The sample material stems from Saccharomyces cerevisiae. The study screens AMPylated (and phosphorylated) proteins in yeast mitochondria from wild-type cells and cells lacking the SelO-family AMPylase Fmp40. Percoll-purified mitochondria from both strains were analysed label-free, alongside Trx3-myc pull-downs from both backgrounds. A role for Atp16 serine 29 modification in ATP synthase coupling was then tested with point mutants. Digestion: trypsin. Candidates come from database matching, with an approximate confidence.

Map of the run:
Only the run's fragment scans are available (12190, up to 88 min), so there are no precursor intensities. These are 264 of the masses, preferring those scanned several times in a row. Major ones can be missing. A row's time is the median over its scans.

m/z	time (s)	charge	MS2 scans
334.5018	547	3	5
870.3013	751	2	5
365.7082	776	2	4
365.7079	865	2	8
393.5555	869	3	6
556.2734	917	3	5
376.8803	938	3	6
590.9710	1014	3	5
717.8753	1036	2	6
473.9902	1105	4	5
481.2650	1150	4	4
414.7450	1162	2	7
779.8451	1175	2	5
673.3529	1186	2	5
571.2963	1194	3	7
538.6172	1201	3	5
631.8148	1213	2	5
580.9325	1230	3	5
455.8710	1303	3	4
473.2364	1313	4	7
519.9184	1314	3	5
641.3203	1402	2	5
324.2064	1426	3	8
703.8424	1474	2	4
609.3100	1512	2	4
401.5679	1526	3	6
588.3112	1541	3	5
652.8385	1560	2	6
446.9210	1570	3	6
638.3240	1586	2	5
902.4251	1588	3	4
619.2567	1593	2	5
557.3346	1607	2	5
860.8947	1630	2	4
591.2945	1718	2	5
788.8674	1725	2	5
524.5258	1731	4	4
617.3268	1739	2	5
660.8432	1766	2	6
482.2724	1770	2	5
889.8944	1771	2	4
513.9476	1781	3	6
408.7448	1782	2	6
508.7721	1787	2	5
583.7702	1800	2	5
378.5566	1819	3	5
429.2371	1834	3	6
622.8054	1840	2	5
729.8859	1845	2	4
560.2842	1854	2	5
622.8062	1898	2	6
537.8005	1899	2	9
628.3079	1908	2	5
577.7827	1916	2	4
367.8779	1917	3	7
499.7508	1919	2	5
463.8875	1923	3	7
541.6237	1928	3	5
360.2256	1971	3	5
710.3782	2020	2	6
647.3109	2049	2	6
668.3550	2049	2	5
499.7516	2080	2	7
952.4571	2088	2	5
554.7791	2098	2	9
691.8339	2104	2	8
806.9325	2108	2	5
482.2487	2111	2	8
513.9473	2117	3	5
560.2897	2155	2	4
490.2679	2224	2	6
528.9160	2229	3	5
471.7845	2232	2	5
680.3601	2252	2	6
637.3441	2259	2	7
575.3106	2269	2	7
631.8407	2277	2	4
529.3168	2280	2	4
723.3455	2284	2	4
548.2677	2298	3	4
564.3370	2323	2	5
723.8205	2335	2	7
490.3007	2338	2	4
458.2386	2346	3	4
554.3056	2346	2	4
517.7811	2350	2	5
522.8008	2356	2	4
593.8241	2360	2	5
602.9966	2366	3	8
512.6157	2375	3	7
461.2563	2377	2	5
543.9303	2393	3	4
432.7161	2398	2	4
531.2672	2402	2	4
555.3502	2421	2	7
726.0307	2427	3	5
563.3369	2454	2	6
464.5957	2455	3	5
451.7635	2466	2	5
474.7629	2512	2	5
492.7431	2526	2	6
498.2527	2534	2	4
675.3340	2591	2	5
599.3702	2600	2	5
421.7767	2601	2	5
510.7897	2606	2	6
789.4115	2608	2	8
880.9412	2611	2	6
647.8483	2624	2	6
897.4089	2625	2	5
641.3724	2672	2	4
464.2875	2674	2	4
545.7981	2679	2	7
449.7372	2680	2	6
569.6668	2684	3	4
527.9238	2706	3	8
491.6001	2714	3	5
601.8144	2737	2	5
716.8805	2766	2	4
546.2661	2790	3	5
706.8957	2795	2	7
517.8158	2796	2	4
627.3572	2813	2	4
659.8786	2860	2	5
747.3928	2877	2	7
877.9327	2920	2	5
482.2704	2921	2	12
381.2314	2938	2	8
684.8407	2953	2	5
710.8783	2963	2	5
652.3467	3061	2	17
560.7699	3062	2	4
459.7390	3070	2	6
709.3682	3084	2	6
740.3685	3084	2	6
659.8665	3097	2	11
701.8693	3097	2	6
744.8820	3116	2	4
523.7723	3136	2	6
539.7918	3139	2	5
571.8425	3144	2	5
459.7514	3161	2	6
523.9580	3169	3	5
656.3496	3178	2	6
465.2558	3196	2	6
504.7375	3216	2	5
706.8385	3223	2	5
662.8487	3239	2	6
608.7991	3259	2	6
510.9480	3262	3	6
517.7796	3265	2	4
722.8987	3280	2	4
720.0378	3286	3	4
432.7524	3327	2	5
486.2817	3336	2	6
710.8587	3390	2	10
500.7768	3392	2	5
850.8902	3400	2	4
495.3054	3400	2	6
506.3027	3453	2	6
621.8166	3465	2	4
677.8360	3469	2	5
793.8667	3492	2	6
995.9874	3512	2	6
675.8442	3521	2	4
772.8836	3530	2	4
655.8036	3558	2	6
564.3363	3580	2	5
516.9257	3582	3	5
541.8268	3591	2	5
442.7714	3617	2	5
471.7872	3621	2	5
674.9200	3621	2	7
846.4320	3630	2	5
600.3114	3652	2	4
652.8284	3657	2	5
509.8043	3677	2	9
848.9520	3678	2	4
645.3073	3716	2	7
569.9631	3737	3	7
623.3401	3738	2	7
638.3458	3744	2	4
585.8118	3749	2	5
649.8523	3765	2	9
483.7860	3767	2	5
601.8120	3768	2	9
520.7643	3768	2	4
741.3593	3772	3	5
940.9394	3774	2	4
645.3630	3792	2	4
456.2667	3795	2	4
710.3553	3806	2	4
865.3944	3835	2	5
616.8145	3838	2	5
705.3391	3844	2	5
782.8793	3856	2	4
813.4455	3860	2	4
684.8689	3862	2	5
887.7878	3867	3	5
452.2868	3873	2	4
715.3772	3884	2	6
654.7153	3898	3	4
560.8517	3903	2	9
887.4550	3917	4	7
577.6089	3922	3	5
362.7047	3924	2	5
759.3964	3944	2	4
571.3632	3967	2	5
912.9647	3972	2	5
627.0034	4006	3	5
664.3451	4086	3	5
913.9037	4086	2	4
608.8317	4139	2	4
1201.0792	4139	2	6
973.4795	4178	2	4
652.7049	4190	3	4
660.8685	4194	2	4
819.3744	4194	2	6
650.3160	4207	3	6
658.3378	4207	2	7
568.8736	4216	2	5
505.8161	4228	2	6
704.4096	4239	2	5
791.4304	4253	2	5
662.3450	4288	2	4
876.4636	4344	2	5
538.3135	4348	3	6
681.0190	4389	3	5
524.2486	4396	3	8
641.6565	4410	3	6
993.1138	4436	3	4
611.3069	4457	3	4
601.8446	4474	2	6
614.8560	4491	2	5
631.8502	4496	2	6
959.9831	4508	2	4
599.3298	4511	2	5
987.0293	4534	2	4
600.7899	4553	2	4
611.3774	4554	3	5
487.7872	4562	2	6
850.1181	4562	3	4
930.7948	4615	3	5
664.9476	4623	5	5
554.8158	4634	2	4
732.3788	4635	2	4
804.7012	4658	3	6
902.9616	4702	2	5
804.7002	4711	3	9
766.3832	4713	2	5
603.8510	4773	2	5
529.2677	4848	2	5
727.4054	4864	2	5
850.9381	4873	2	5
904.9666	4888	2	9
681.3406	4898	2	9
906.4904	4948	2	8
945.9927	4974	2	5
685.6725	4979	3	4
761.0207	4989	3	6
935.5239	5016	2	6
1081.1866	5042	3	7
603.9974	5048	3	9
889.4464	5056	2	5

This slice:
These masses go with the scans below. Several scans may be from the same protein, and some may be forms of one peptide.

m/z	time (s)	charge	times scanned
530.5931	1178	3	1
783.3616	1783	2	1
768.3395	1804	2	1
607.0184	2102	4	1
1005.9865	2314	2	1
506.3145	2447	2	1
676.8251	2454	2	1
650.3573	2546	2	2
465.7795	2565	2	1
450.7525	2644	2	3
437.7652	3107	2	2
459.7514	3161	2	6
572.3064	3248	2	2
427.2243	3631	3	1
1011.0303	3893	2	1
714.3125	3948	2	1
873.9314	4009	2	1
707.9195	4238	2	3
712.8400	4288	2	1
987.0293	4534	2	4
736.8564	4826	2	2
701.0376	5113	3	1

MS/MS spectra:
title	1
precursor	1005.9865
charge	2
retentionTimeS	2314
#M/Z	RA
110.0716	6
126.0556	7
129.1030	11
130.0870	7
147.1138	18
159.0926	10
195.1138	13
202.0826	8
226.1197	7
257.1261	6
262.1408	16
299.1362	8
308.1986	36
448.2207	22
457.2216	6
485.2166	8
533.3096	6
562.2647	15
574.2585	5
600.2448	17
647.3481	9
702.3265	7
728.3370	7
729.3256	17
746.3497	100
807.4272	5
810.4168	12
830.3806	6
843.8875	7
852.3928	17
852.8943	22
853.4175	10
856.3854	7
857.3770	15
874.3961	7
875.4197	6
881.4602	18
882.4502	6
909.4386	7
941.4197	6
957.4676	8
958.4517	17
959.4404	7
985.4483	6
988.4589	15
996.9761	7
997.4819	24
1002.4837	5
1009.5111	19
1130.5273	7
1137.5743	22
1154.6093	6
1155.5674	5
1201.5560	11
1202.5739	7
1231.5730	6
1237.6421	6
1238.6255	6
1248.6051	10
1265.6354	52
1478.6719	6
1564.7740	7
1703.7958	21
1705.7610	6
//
Peptide: PPLPQNYAQQQPSNWDK, probability 0.99
Peak identities: 147.11 (y1) | 262.14 (y2) | 448.22 (y3) | 562.26 (y4) | 746.35 (y6) | 1130.53 (y9) | 1201.56 (y10) | 1478.67 (y12) | 1703.80 (y14) | 852.39 (y14(2+)) | 957.47 (y16(2+)) | 195.11 (b2) | 308.20 (b3) | 533.31 (b5) | 647.35 (b6) | 810.42 (b7) | 881.46 (b8) | 1009.51 (b9) | 1137.57 (b10) | 1265.64 (b11) | 129.10 (y1-18) | 130.09 (y1-17) | 728.34 (y6-18) | 729.33 (y6-17) | 857.38 (y7-17) | 985.45 (y8-17) | 843.89 (y14-17(2+)) | 1248.61 (b11-17) | 1237.64 (a11) | 996.98 (precursor-18(2+)) | 997.48 (precursor-17(2+)) | 202.08 (int SN) | 226.12 (int PQ) | 257.13 (int QQ) | 299.14 (int PSN) | 485.22 (int PSNW) | 600.24 (int PSNWD) | 702.33 (int PQNYAQ) | 159.09 (immonium W) | 852.89 (y14(2+) M+1)

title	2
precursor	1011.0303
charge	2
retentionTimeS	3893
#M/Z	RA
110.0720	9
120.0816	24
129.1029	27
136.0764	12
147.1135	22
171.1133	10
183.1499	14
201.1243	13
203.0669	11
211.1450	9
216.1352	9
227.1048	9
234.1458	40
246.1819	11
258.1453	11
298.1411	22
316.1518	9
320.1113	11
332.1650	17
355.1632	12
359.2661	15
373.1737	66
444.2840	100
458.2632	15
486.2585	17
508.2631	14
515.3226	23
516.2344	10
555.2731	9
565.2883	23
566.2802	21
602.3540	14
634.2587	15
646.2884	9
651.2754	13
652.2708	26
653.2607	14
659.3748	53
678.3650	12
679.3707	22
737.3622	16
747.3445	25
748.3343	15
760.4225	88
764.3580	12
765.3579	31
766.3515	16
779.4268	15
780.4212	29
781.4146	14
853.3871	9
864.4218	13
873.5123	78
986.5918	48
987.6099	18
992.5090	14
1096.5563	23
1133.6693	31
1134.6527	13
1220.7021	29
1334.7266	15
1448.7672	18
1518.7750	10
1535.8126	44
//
Peptide: DSLGLSNNSFIITGSAPISK, probability 0.99
Peak identities: 147.11 (y1) | 234.15 (y2) | 444.28 (y4) | 515.32 (y5) | 602.35 (y6) | 659.37 (y7) | 760.42 (y8) | 873.51 (y9) | 986.59 (y10) | 1133.67 (y11) | 1220.70 (y12) | 1334.73 (y13) | 1535.81 (y15) | 203.07 (b2) | 316.15 (b3) | 373.17 (b4) | 486.26 (b5) | 129.10 (y1-18) | 216.14 (y2-18) | 1518.78 (y15-17) | 298.14 (b3-18) | 355.16 (b4-18) | 458.26 (a5) | 171.11 (int LG) | 183.15 (int PI-28) | 201.12 (int SL) | 211.15 (int PI) | 258.15 (int SLG) | 120.08 (immonium F)

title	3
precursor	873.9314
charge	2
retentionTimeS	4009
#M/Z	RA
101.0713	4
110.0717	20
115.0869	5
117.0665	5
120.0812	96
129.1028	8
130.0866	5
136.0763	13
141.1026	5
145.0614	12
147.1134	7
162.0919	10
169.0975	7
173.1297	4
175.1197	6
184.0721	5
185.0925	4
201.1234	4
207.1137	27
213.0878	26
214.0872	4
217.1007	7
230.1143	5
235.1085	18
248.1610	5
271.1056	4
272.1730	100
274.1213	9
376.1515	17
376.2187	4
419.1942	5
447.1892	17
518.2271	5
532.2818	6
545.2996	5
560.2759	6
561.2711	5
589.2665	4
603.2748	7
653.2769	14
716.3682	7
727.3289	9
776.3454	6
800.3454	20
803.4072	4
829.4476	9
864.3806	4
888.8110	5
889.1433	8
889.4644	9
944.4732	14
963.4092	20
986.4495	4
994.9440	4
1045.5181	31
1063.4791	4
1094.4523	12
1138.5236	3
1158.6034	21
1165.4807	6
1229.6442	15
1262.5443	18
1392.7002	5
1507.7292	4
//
Peptide: AAPDYALTDLIESDPR, probability 0.99
Peak identities: 175.12 (y1) | 272.17 (y2) | 603.27 (y5) | 716.37 (y6) | 829.45 (y7) | 944.47 (y8) | 1045.52 (y9) | 1158.60 (y10) | 1229.64 (y11) | 1392.70 (y12) | 1507.73 (y13) | 518.23 (b5) | 589.27 (b6) | 803.41 (b8) | 115.09 (a2) | 561.27 (a6) | 376.15 (int PDY) | 447.19 (int APDY) | 560.28 (int PDYAL) | 136.08 (immonium Y)

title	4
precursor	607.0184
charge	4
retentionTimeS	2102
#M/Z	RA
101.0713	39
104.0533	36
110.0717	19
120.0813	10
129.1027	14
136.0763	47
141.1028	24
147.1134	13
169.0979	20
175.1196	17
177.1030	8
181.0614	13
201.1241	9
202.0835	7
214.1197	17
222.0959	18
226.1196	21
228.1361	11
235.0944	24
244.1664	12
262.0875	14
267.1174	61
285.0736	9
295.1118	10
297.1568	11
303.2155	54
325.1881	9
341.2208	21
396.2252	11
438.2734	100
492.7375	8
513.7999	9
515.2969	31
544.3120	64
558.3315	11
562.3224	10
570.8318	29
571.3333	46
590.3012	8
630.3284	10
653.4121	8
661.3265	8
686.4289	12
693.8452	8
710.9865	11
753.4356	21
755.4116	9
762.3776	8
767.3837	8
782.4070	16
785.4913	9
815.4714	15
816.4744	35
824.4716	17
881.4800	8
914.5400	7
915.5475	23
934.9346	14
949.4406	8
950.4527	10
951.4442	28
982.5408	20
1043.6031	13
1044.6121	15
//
Peptide: MYC[Methylthio]IEDTHLTQNYHDPDKR, probability 0.90
Peak identities: 175.12 (y1) | 303.22 (y2) | 515.30 (y4) | 630.33 (y5) | 767.38 (y6) | 693.85 (y11(2+)) | 762.38 (y12(2+)) | 934.93 (y15(2+)) | 661.33 (y16(3+)) | 710.99 (y17(3+)) | 295.11 (b2) | 267.12 (a2) | 101.07 (immonium Q) | 104.05 (immonium M) | 110.07 (immonium H) | 136.08 (immonium Y)

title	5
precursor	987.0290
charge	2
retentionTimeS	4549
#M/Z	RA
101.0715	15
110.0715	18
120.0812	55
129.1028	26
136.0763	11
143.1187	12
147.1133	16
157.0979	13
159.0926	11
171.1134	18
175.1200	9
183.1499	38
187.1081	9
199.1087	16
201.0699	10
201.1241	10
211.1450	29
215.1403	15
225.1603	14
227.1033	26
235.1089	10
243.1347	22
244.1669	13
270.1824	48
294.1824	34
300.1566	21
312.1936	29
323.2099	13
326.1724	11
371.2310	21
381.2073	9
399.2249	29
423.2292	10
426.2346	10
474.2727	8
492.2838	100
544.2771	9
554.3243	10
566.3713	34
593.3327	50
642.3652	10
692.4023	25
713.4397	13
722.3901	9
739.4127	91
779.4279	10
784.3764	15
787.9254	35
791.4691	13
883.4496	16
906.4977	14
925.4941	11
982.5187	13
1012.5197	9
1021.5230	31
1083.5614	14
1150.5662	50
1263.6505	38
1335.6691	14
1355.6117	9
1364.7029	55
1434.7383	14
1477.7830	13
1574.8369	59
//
Peptide: VGLEPLTLEDDVVTPTFK, probability 0.99
Peak identities: 147.11 (y1) | 294.18 (y2) | 492.28 (y4) | 593.33 (y5) | 692.40 (y6) | 791.47 (y7) | 906.50 (y8) | 1021.52 (y9) | 1150.57 (y10) | 1263.65 (y11) | 1364.70 (y12) | 1477.78 (y13) | 1574.84 (y14) | 787.93 (y14(2+)) | 157.10 (b2) | 270.18 (b3) | 399.22 (b4) | 474.27 (y4-18) | 129.10 (a2) | 371.23 (a4) | 143.12 (int GL-28) | 171.11 (int GL) | 183.15 (int PL-28) | 199.11 (int TP) | 201.12 (int VT) | 211.15 (int PL) | 215.14 (int LT) | 227.10 (int EP) | 243.13 (int LE) | 300.16 (int GLE) | 312.19 (int PLT) | 554.32 (int PLTLE) | 120.08 (immonium F)

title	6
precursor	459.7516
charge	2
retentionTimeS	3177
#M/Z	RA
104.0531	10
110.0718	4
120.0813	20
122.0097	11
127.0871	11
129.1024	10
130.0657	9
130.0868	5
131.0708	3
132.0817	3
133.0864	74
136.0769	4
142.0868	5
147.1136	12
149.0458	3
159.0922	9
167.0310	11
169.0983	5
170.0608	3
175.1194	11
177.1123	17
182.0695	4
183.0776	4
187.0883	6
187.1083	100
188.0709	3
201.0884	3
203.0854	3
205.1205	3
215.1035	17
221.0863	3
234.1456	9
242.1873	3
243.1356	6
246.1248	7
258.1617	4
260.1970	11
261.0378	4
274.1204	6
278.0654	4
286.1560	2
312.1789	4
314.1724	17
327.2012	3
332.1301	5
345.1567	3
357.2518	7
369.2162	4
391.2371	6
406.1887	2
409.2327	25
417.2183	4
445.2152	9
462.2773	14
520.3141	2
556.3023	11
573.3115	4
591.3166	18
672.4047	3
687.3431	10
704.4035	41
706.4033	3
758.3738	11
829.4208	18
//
Peptide: DVLEAMIK, probability 0.99
Peak identities: 147.11 (y1) | 260.20 (y2) | 391.24 (y3) | 462.28 (y4) | 591.32 (y5) | 704.40 (y6) | 215.10 (b2) | 129.10 (y1-18) | 130.09 (y1-17) | 242.19 (y2-18) | 573.31 (y5-18) | 187.11 (a2) | 314.17 (int LEA) | 332.13 (int EAM) | 445.22 (int LEAM) | 104.05 (immonium M)

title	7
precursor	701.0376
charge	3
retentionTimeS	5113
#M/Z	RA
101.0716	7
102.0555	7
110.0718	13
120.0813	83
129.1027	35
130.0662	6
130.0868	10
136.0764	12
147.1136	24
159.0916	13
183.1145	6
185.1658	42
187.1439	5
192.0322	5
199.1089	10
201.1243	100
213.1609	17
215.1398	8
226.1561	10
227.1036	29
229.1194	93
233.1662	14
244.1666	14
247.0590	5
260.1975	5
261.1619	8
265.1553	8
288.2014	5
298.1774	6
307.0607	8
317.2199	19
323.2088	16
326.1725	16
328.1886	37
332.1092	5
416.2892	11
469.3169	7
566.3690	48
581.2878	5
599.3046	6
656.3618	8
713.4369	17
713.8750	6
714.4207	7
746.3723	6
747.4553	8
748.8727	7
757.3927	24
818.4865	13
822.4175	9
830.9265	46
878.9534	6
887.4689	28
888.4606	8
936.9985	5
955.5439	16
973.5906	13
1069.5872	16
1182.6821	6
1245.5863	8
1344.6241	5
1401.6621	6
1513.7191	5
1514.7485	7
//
Peptide: DLVIFSDELNHASMIVGIK, probability 0.99
Peak identities: 147.11 (y1) | 260.20 (y2) | 317.22 (y3) | 416.29 (y4) | 818.49 (y8) | 955.54 (y9) | 1069.59 (y10) | 1182.68 (y11) | 656.36 (y12(2+)) | 713.88 (y13(2+)) | 757.39 (y14(2+)) | 830.93 (y15(2+)) | 887.47 (y16(2+)) | 937.00 (y17(2+)) | 229.12 (b2) | 328.19 (b3) | 129.10 (y1-18) | 130.09 (y1-17) | 748.87 (y14-17(2+)) | 822.42 (y15-17(2+)) | 878.95 (y16-17(2+)) | 201.12 (a2) | 185.17 (int LV-28) | 213.16 (int LV) | 233.17 (int IF-28) | 261.16 (int IF) | 332.11 (int SDE) | 102.06 (immonium E) | 110.07 (immonium H) | 120.08 (immonium F)

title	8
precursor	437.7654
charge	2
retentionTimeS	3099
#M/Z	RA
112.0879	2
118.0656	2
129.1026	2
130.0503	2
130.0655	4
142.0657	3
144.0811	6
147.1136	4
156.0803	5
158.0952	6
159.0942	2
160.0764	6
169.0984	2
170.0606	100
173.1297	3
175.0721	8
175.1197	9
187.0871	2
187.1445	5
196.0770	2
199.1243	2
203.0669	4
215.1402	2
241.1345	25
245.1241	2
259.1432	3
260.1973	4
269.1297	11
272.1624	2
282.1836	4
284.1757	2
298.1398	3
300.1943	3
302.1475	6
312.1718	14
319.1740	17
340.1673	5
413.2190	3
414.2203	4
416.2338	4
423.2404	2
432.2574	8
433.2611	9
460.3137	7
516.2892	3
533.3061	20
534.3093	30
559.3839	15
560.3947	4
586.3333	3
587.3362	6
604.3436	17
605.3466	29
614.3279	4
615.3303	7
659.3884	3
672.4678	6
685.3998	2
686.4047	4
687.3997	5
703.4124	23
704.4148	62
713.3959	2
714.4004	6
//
Peptide: DSIVSLIK, probability 0.90
Peak identities: 147.11 (y1) | 260.20 (y2) | 460.31 (y4) | 559.38 (y5) | 672.47 (y6) | 203.07 (b2) | 615.33 (b6) | 129.10 (y1-18) | 298.14 (b3-18) | 175.07 (a2)

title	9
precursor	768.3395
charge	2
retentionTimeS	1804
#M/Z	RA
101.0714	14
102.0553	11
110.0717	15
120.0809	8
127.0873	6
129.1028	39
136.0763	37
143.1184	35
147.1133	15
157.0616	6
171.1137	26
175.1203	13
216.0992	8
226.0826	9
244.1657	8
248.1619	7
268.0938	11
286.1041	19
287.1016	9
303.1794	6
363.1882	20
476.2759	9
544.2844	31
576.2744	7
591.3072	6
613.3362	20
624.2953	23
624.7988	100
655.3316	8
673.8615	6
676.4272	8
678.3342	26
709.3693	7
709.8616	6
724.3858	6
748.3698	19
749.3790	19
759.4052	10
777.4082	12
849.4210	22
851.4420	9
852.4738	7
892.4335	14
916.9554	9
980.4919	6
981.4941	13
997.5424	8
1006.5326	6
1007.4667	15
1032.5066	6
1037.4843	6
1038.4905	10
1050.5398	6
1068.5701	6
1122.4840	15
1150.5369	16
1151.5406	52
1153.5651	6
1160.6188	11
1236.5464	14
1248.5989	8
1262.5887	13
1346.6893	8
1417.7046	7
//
Peptide: GLENDDDVSDITDK, probability 0.99
Peak identities: 147.11 (y1) | 363.19 (y3) | 476.28 (y4) | 591.31 (y5) | 678.33 (y6) | 777.41 (y7) | 892.43 (y8) | 1007.47 (y9) | 1122.48 (y10) | 1236.55 (y11) | 171.11 (b2) | 129.10 (y1-18) | 759.41 (y7-18) | 143.12 (a2) | 102.06 (immonium E)

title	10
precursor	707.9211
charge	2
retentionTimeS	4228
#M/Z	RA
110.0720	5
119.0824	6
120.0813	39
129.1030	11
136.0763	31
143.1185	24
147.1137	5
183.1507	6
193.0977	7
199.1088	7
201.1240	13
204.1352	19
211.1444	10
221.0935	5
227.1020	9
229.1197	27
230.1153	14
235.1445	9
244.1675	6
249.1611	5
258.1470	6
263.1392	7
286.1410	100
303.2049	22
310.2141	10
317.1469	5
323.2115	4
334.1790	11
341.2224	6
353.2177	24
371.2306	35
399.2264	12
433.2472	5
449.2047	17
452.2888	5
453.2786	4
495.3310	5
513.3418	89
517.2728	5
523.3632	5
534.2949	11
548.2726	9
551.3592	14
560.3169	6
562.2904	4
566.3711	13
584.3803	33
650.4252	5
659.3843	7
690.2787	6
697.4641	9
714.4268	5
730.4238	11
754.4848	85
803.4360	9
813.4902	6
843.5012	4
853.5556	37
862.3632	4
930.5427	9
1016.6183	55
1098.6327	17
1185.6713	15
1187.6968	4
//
Peptide: LDGIYVGIAPLVGK, probability 0.99
Peak identities: 147.11 (y1) | 204.14 (y2) | 303.20 (y3) | 513.34 (y5) | 584.38 (y6) | 697.46 (y7) | 754.48 (y8) | 853.56 (y9) | 1016.62 (y10) | 229.12 (b2) | 286.14 (b3) | 399.23 (b4) | 562.29 (b5) | 129.10 (y1-18) | 201.12 (a2) | 258.15 (a3) | 371.23 (a4) | 534.29 (a5) | 183.15 (int PL-28) | 211.14 (int PL) | 235.14 (int YV-28) | 263.14 (int YV) | 310.21 (int PLV) | 334.18 (int GIY) | 341.22 (int VGIA) | 433.25 (int GIYV) | 449.20 (int DGIY) | 136.08 (immonium Y)

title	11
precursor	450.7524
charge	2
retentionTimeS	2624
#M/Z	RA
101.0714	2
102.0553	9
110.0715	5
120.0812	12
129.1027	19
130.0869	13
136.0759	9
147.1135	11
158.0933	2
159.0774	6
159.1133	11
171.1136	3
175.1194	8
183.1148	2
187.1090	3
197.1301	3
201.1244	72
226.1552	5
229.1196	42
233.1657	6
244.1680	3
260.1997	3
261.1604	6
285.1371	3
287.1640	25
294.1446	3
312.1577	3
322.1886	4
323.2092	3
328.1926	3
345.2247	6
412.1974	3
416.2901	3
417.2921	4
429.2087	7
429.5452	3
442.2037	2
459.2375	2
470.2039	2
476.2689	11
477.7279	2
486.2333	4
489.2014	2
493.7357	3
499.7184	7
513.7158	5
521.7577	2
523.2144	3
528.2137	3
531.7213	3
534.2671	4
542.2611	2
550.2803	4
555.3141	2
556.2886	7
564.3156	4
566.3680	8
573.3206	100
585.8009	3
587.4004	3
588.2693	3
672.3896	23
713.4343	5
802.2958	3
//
Peptide: DIVPMGIR, probability 0.99
Peak identities: 175.12 (y1) | 345.22 (y3) | 476.27 (y4) | 573.32 (y5) | 287.16 (y5(2+)) | 672.39 (y6) | 229.12 (b2) | 328.19 (b3) | 556.29 (b5) | 158.09 (y1-17) | 459.24 (y4-17) | 201.12 (a2) | 171.11 (int GI) | 197.13 (int VP)

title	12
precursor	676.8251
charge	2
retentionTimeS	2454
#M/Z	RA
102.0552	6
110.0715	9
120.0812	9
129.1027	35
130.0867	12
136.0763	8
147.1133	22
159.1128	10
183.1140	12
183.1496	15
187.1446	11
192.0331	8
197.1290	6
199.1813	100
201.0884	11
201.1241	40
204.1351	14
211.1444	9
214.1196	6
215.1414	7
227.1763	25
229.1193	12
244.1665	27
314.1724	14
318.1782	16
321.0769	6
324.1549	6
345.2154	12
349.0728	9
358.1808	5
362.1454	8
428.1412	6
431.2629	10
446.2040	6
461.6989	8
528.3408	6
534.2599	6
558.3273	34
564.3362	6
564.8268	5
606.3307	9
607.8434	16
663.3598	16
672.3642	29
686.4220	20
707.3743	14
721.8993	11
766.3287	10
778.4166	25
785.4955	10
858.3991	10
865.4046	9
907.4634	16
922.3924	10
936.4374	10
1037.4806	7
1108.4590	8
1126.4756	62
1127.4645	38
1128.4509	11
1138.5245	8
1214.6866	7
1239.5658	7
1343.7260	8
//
Peptide: ITTTAVNC[Methylthio]LNEK, probability 0.90
Peak identities: 147.11 (y1) | 766.33 (y6) | 865.40 (y7) | 936.44 (y8) | 1037.48 (y9) | 1138.52 (y10) | 1239.57 (y11) | 215.14 (b2) | 129.10 (y1-18) | 130.09 (y1-17) | 197.13 (b2-18) | 187.14 (a2) | 102.06 (immonium E)

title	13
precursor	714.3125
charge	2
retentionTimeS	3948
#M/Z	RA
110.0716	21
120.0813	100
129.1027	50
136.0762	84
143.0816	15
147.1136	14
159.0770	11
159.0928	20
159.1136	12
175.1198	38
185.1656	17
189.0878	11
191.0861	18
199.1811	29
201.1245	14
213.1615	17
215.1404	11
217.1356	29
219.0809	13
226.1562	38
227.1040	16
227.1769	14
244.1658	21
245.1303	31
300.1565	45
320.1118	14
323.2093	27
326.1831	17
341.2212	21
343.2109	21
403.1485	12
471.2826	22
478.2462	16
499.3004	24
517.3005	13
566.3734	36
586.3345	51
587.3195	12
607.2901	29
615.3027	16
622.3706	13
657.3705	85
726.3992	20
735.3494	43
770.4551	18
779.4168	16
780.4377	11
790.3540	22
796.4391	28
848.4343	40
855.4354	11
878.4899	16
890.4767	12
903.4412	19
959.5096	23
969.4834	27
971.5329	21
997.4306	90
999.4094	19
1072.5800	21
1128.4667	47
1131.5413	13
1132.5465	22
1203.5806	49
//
Peptide: ADIMC[Methylthio]LQEMTAR, probability 0.99
Peak identities: 175.12 (y1) | 478.25 (y4) | 607.29 (y5) | 735.35 (y6) | 848.43 (y7) | 997.43 (y8) | 1128.47 (y9) | 300.16 (b3) | 159.08 (a2)

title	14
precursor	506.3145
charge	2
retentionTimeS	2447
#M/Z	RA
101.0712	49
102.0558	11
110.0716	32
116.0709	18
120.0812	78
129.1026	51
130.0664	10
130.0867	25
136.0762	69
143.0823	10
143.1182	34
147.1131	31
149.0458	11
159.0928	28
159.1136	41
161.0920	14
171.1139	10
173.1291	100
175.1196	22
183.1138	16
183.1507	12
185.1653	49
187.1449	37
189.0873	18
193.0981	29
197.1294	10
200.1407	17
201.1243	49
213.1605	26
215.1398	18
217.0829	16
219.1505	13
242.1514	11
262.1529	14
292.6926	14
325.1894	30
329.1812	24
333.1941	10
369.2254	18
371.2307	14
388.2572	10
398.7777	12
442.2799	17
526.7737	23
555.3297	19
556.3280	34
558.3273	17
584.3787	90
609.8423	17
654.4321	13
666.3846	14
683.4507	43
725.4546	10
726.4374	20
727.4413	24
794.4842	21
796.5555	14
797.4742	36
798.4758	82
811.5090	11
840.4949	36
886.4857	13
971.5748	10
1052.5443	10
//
Peptide: SLQVPVQIK, probability 0.99
Peak identities: 147.11 (y1) | 388.26 (y3) | 584.38 (y5) | 292.69 (y5(2+)) | 683.45 (y6) | 811.51 (y7) | 201.12 (b2) | 329.18 (b3) | 129.10 (y1-18) | 130.09 (y1-17) | 371.23 (y3-17) | 794.48 (y7-17) | 183.11 (b2-18) | 173.13 (a2) | 325.19 (int QVP) | 101.07 (immonium Q)

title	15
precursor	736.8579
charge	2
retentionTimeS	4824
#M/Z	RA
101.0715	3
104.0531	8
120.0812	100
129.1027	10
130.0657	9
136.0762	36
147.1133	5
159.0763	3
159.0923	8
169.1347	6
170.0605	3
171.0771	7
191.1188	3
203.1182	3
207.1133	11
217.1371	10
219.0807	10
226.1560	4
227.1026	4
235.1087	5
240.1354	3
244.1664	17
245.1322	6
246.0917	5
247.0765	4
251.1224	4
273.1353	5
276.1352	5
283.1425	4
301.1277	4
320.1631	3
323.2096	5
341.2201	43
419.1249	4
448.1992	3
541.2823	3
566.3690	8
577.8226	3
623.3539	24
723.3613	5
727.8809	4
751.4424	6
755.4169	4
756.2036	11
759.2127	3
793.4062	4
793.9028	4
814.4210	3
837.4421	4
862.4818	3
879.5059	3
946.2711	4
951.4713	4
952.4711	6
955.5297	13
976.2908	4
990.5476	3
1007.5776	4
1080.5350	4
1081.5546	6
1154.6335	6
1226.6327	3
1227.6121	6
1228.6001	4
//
Peptide: DMDGVSIFYNLAK, probability 0.90
Peak identities: 147.11 (y1) | 755.42 (y6) | 955.53 (y8) | 1226.63 (y11) | 247.08 (b2) | 419.12 (b4) | 129.10 (y1-18) | 219.08 (a2) | 104.05 (immonium M) | 120.08 (immonium F) | 136.08 (immonium Y)

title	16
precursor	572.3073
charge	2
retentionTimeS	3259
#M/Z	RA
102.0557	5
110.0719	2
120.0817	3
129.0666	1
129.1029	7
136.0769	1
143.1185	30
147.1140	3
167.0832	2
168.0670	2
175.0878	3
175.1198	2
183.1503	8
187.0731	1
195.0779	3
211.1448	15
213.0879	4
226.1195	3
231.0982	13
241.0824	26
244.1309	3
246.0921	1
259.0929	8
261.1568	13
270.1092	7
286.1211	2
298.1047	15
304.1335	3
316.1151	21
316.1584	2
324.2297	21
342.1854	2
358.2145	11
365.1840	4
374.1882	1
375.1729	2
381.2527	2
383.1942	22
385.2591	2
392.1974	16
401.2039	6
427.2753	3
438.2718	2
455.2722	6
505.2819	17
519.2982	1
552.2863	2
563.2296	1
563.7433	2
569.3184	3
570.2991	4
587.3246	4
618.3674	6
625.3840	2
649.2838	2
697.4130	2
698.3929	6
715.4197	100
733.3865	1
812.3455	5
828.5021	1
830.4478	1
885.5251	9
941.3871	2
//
Peptide: EEGIPLLMNK, probability 0.99
Peak identities: 147.11 (y1) | 261.16 (y2) | 392.20 (y3) | 505.28 (y4) | 618.37 (y5) | 715.42 (y6) | 358.21 (y6(2+)) | 828.50 (y7) | 885.53 (y8) | 259.09 (b2) | 316.12 (b3) | 129.10 (y1-18) | 244.13 (y2-17) | 374.19 (y3-18) | 375.17 (y3-17) | 698.39 (y6-17) | 241.08 (b2-18) | 298.10 (b3-18) | 102.06 (a1) | 231.10 (a2) | 183.15 (int IP-28) | 187.07 (int EG) | 211.14 (int IP) | 246.09 (int MN) | 324.23 (int IPL) | 381.25 (int GIPL) | 455.27 (int PLLM)

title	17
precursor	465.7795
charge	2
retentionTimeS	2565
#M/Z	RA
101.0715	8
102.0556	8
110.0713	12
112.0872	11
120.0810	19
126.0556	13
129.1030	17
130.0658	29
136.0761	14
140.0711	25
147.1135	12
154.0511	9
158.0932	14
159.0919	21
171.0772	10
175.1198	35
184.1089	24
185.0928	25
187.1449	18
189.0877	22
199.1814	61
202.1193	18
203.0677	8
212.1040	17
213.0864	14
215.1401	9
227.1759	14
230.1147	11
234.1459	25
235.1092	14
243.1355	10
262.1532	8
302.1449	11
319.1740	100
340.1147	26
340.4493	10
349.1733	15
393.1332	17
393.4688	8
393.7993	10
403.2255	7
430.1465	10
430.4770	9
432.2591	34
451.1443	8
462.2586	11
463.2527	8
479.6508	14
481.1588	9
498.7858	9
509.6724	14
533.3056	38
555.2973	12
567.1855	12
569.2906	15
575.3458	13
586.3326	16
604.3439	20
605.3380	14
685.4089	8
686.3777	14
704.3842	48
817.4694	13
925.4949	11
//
Peptide: LIELIDSK, probability 0.99
Peak identities: 147.11 (y1) | 234.15 (y2) | 349.17 (y3) | 462.26 (y4) | 575.35 (y5) | 704.38 (y6) | 817.47 (y7) | 227.18 (b2) | 129.10 (y1-18) | 686.38 (y6-18) | 199.18 (a2) | 102.06 (immonium E)

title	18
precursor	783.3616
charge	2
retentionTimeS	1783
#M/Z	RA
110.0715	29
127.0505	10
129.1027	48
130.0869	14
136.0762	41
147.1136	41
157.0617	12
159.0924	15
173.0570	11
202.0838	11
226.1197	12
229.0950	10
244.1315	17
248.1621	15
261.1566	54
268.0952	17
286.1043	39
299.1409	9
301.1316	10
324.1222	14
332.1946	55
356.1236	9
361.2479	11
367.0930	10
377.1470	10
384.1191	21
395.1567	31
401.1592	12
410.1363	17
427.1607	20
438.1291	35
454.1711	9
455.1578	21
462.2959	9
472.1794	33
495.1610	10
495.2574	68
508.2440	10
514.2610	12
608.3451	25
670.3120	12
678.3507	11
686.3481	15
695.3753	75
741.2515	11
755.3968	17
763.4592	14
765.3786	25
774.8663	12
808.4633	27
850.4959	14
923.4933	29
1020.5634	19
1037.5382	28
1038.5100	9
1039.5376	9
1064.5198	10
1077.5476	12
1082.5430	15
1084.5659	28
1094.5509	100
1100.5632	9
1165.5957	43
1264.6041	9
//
Peptide: GDNNAGNDISLYANK, probability 0.99
Peak identities: 147.11 (y1) | 261.16 (y2) | 332.19 (y3) | 495.26 (y4) | 608.35 (y5) | 695.38 (y6) | 808.46 (y7) | 923.49 (y8) | 1037.54 (y9) | 1094.55 (y10) | 1165.60 (y11) | 173.06 (b2) | 472.18 (b5) | 129.10 (y1-18) | 130.09 (y1-17) | 244.13 (y2-17) | 678.35 (y6-17) | 384.12 (b4-17) | 454.17 (b5-18) | 455.16 (b5-17) | 741.25 (b8-17) | 774.87 (precursor-17(2+)) | 229.10 (int NN) | 136.08 (immonium Y)

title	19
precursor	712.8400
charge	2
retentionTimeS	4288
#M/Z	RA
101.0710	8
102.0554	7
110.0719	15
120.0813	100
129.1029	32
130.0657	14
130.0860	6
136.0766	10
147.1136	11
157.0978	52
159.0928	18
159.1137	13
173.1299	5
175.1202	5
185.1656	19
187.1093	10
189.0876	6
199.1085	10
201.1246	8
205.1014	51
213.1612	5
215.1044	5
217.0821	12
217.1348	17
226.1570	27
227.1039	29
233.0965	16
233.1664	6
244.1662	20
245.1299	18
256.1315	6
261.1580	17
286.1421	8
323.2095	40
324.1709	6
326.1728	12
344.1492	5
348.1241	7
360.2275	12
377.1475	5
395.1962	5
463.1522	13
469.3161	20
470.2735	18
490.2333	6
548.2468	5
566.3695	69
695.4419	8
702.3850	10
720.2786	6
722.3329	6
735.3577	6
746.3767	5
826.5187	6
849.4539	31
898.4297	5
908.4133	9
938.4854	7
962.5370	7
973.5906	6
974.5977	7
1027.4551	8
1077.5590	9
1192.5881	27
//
Peptide: TMDDIFNDIVNK, probability 0.99
Peak identities: 147.11 (y1) | 261.16 (y2) | 360.23 (y3) | 702.39 (y6) | 849.45 (y7) | 962.54 (y8) | 1077.56 (y9) | 1192.59 (y10) | 233.10 (b2) | 348.12 (b3) | 463.15 (b4) | 129.10 (y1-18) | 130.09 (y1-17) | 205.10 (a2) | 344.15 (int DDI) | 377.15 (int FND) | 490.23 (int DIFN) | 120.08 (immonium F)

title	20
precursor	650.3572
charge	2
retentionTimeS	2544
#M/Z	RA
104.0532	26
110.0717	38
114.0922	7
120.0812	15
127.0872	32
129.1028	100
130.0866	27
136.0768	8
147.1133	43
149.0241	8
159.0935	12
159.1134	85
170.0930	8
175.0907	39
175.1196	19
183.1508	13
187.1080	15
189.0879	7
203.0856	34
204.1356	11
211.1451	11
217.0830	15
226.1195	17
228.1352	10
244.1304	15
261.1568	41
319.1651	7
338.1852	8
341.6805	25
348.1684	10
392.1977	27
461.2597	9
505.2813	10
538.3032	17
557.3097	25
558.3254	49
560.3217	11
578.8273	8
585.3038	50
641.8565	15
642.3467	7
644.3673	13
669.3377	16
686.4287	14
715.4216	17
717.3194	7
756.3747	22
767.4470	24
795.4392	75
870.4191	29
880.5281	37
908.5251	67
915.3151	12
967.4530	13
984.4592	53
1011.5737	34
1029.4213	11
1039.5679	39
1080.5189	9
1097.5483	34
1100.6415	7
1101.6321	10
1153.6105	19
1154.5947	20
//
Against scan 16, this peptide measures about 156.10 Da heavier. Shared peaks include that scan's y1, y2, y3, y4 and y6.
Peptide: REEGIPLLMNK, probability 0.99
Peak identities: 147.11 (y1) | 261.16 (y2) | 392.20 (y3) | 505.28 (y4) | 715.42 (y6) | 585.30 (b5) | 341.68 (b6(2+)) | 795.44 (b7) | 908.53 (b8) | 1039.57 (b9) | 1153.61 (b10) | 129.10 (y1-18) | 130.09 (y1-17) | 244.13 (y2-17) | 557.31 (a5) | 767.45 (a7) | 880.53 (a8) | 1011.57 (a9) | 104.05 (immonium M)
Looks chimeric with: AMLNNSMSLYR, charge 2, m/z 650.31; its peaks: 175.12 (y1) | 203.09 (b2) | 338.19 (y2) | 538.30 (y4) | 669.34 (y5) | 756.37 (y6) | 870.42 (y7) | 984.46 (y8) | 1097.55 (y9)

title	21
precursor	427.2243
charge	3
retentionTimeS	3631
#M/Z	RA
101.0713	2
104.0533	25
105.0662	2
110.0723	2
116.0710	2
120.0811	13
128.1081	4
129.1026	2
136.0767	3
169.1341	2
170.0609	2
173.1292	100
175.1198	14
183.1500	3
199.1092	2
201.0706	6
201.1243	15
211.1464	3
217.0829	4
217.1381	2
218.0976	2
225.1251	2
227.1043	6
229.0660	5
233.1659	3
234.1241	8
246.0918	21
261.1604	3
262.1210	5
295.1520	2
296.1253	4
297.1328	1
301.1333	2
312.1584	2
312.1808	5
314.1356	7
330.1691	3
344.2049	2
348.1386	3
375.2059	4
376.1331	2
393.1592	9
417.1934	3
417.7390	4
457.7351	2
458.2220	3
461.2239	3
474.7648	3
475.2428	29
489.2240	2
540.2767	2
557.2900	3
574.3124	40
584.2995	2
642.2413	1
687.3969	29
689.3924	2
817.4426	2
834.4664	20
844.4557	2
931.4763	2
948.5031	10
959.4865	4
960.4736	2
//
Peptide: SIMNFLVYHR, probability 0.99
Peak identities: 175.12 (y1) | 312.18 (y2) | 475.24 (y3) | 574.31 (y4) | 687.40 (y5) | 344.20 (y5(2+)) | 834.47 (y6) | 417.74 (y6(2+)) | 948.50 (y7) | 474.76 (y7(2+)) | 540.28 (y8(2+)) | 201.12 (b2) | 295.15 (y2-17) | 458.22 (y3-17) | 557.29 (y4-17) | 817.44 (y6-17) | 931.48 (y7-17) | 173.13 (a2) | 218.10 (int MN-28) | 233.17 (int FL-28) | 234.12 (int NF-28) | 246.09 (int MN) | 261.16 (int FL) | 262.12 (int NF) | 301.13 (int YH) | 375.21 (int NFL) | 393.16 (int MNF) | 104.05 (immonium M) | 110.07 (immonium H) | 120.08 (immonium F) | 136.08 (immonium Y)

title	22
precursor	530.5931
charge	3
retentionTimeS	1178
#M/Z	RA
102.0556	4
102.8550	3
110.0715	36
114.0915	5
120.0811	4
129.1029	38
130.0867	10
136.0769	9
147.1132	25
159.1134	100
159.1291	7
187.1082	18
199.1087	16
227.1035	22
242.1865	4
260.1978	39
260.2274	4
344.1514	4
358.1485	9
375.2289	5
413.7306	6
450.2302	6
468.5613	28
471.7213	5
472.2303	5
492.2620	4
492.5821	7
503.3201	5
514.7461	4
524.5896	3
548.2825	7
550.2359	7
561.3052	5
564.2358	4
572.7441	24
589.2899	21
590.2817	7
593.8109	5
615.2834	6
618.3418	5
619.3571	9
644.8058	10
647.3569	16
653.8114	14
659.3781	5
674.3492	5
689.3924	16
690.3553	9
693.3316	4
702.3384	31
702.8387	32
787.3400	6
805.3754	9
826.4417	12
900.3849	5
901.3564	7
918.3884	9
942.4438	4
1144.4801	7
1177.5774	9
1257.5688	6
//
Peptide: SVPEMGYHADKDLK, probability 0.99
Peak identities: 147.11 (y1) | 260.20 (y2) | 375.23 (y3) | 503.32 (y4) | 618.34 (y5) | 689.39 (y6) | 826.44 (y7) | 413.73 (y7(2+)) | 1177.58 (y10) | 589.29 (y10(2+)) | 653.81 (y11(2+)) | 702.34 (y12(2+)) | 468.56 (y12(3+)) | 187.11 (b2) | 129.10 (y1-18) | 130.09 (y1-17) | 242.19 (y2-18) | 644.81 (y11-18(2+)) | 693.33 (y12-18(2+)) | 159.11 (a2) | 524.59 (precursor-18(3+)) | 199.11 (int PE-28) | 227.10 (int PE) | 102.06 (immonium E) | 110.07 (immonium H) | 136.08 (immonium Y) | 702.84 (y12(2+) M+1)

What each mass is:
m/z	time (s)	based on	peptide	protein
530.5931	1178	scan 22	SVPEMGYHADKDLK	FAA2
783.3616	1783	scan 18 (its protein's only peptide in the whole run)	GDNNAGNDISLYANK	SEC11 (rests on one peptide)
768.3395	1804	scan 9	GLENDDDVSDITDK	PIL1
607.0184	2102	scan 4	MYC[Methylthio]IEDTHLTQNYHDPDKR	PDH1
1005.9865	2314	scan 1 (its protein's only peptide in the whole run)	PPLPQNYAQQQPSNWDK	MGR2 (rests on one peptide)
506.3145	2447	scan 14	SLQVPVQIK	SLM3
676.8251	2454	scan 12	ITTTAVNC[Methylthio]LNEK	INP54
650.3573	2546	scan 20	REEGIPLLMNK	PDH1
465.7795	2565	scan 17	LIELIDSK	SEC15
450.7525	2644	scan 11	DIVPMGIR	MRP17
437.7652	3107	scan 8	DSIVSLIK	VAS1
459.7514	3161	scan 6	DVLEAMIK	PDH1
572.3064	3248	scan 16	EEGIPLLMNK	PDH1
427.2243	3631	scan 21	SIMNFLVYHR	FAA2
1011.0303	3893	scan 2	DSLGLSNNSFIITGSAPISK	FAA2
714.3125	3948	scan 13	ADIMC[Methylthio]LQEMTAR	NGL1
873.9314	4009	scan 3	AAPDYALTDLIESDPR	FAA2
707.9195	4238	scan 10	LDGIYVGIAPLVGK	TOM70
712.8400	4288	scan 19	TMDDIFNDIVNK	SEC15
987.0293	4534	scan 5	VGLEPLTLEDDVVTPTFK	FAA2
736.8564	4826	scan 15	DMDGVSIFYNLAK	NGL1
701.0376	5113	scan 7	DLVIFSDELNHASMIVGIK	HEM1

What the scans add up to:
- Scans 2, 3, 5, 21 and 22: 5 peptides of Long-chain-fatty-acid--CoA ligase 2 (FAA2, P39518). These scans cover residues 2-17, 437-446, 454-473, 526-539 and 698-715 of its 744 residues.
- Scans 4, 6, 16 and 20: 4 peptides of Probable 2-methylcitrate dehydratase (PDH1, Q12428). These scans cover residues 171-178, 414-432 and 463-473 of its 516 residues.
- Scans 13 and 15: 2 peptides of RNA exonuclease NGL1 (NGL1, Q08213). These scans cover residues 72-83 and 118-130 of its 363 residues.
- Scans 17 and 19: 2 peptides of Exocyst complex component SEC15 (SEC15, P22224). These scans cover residues 593-604 and 671-678 of its 910 residues.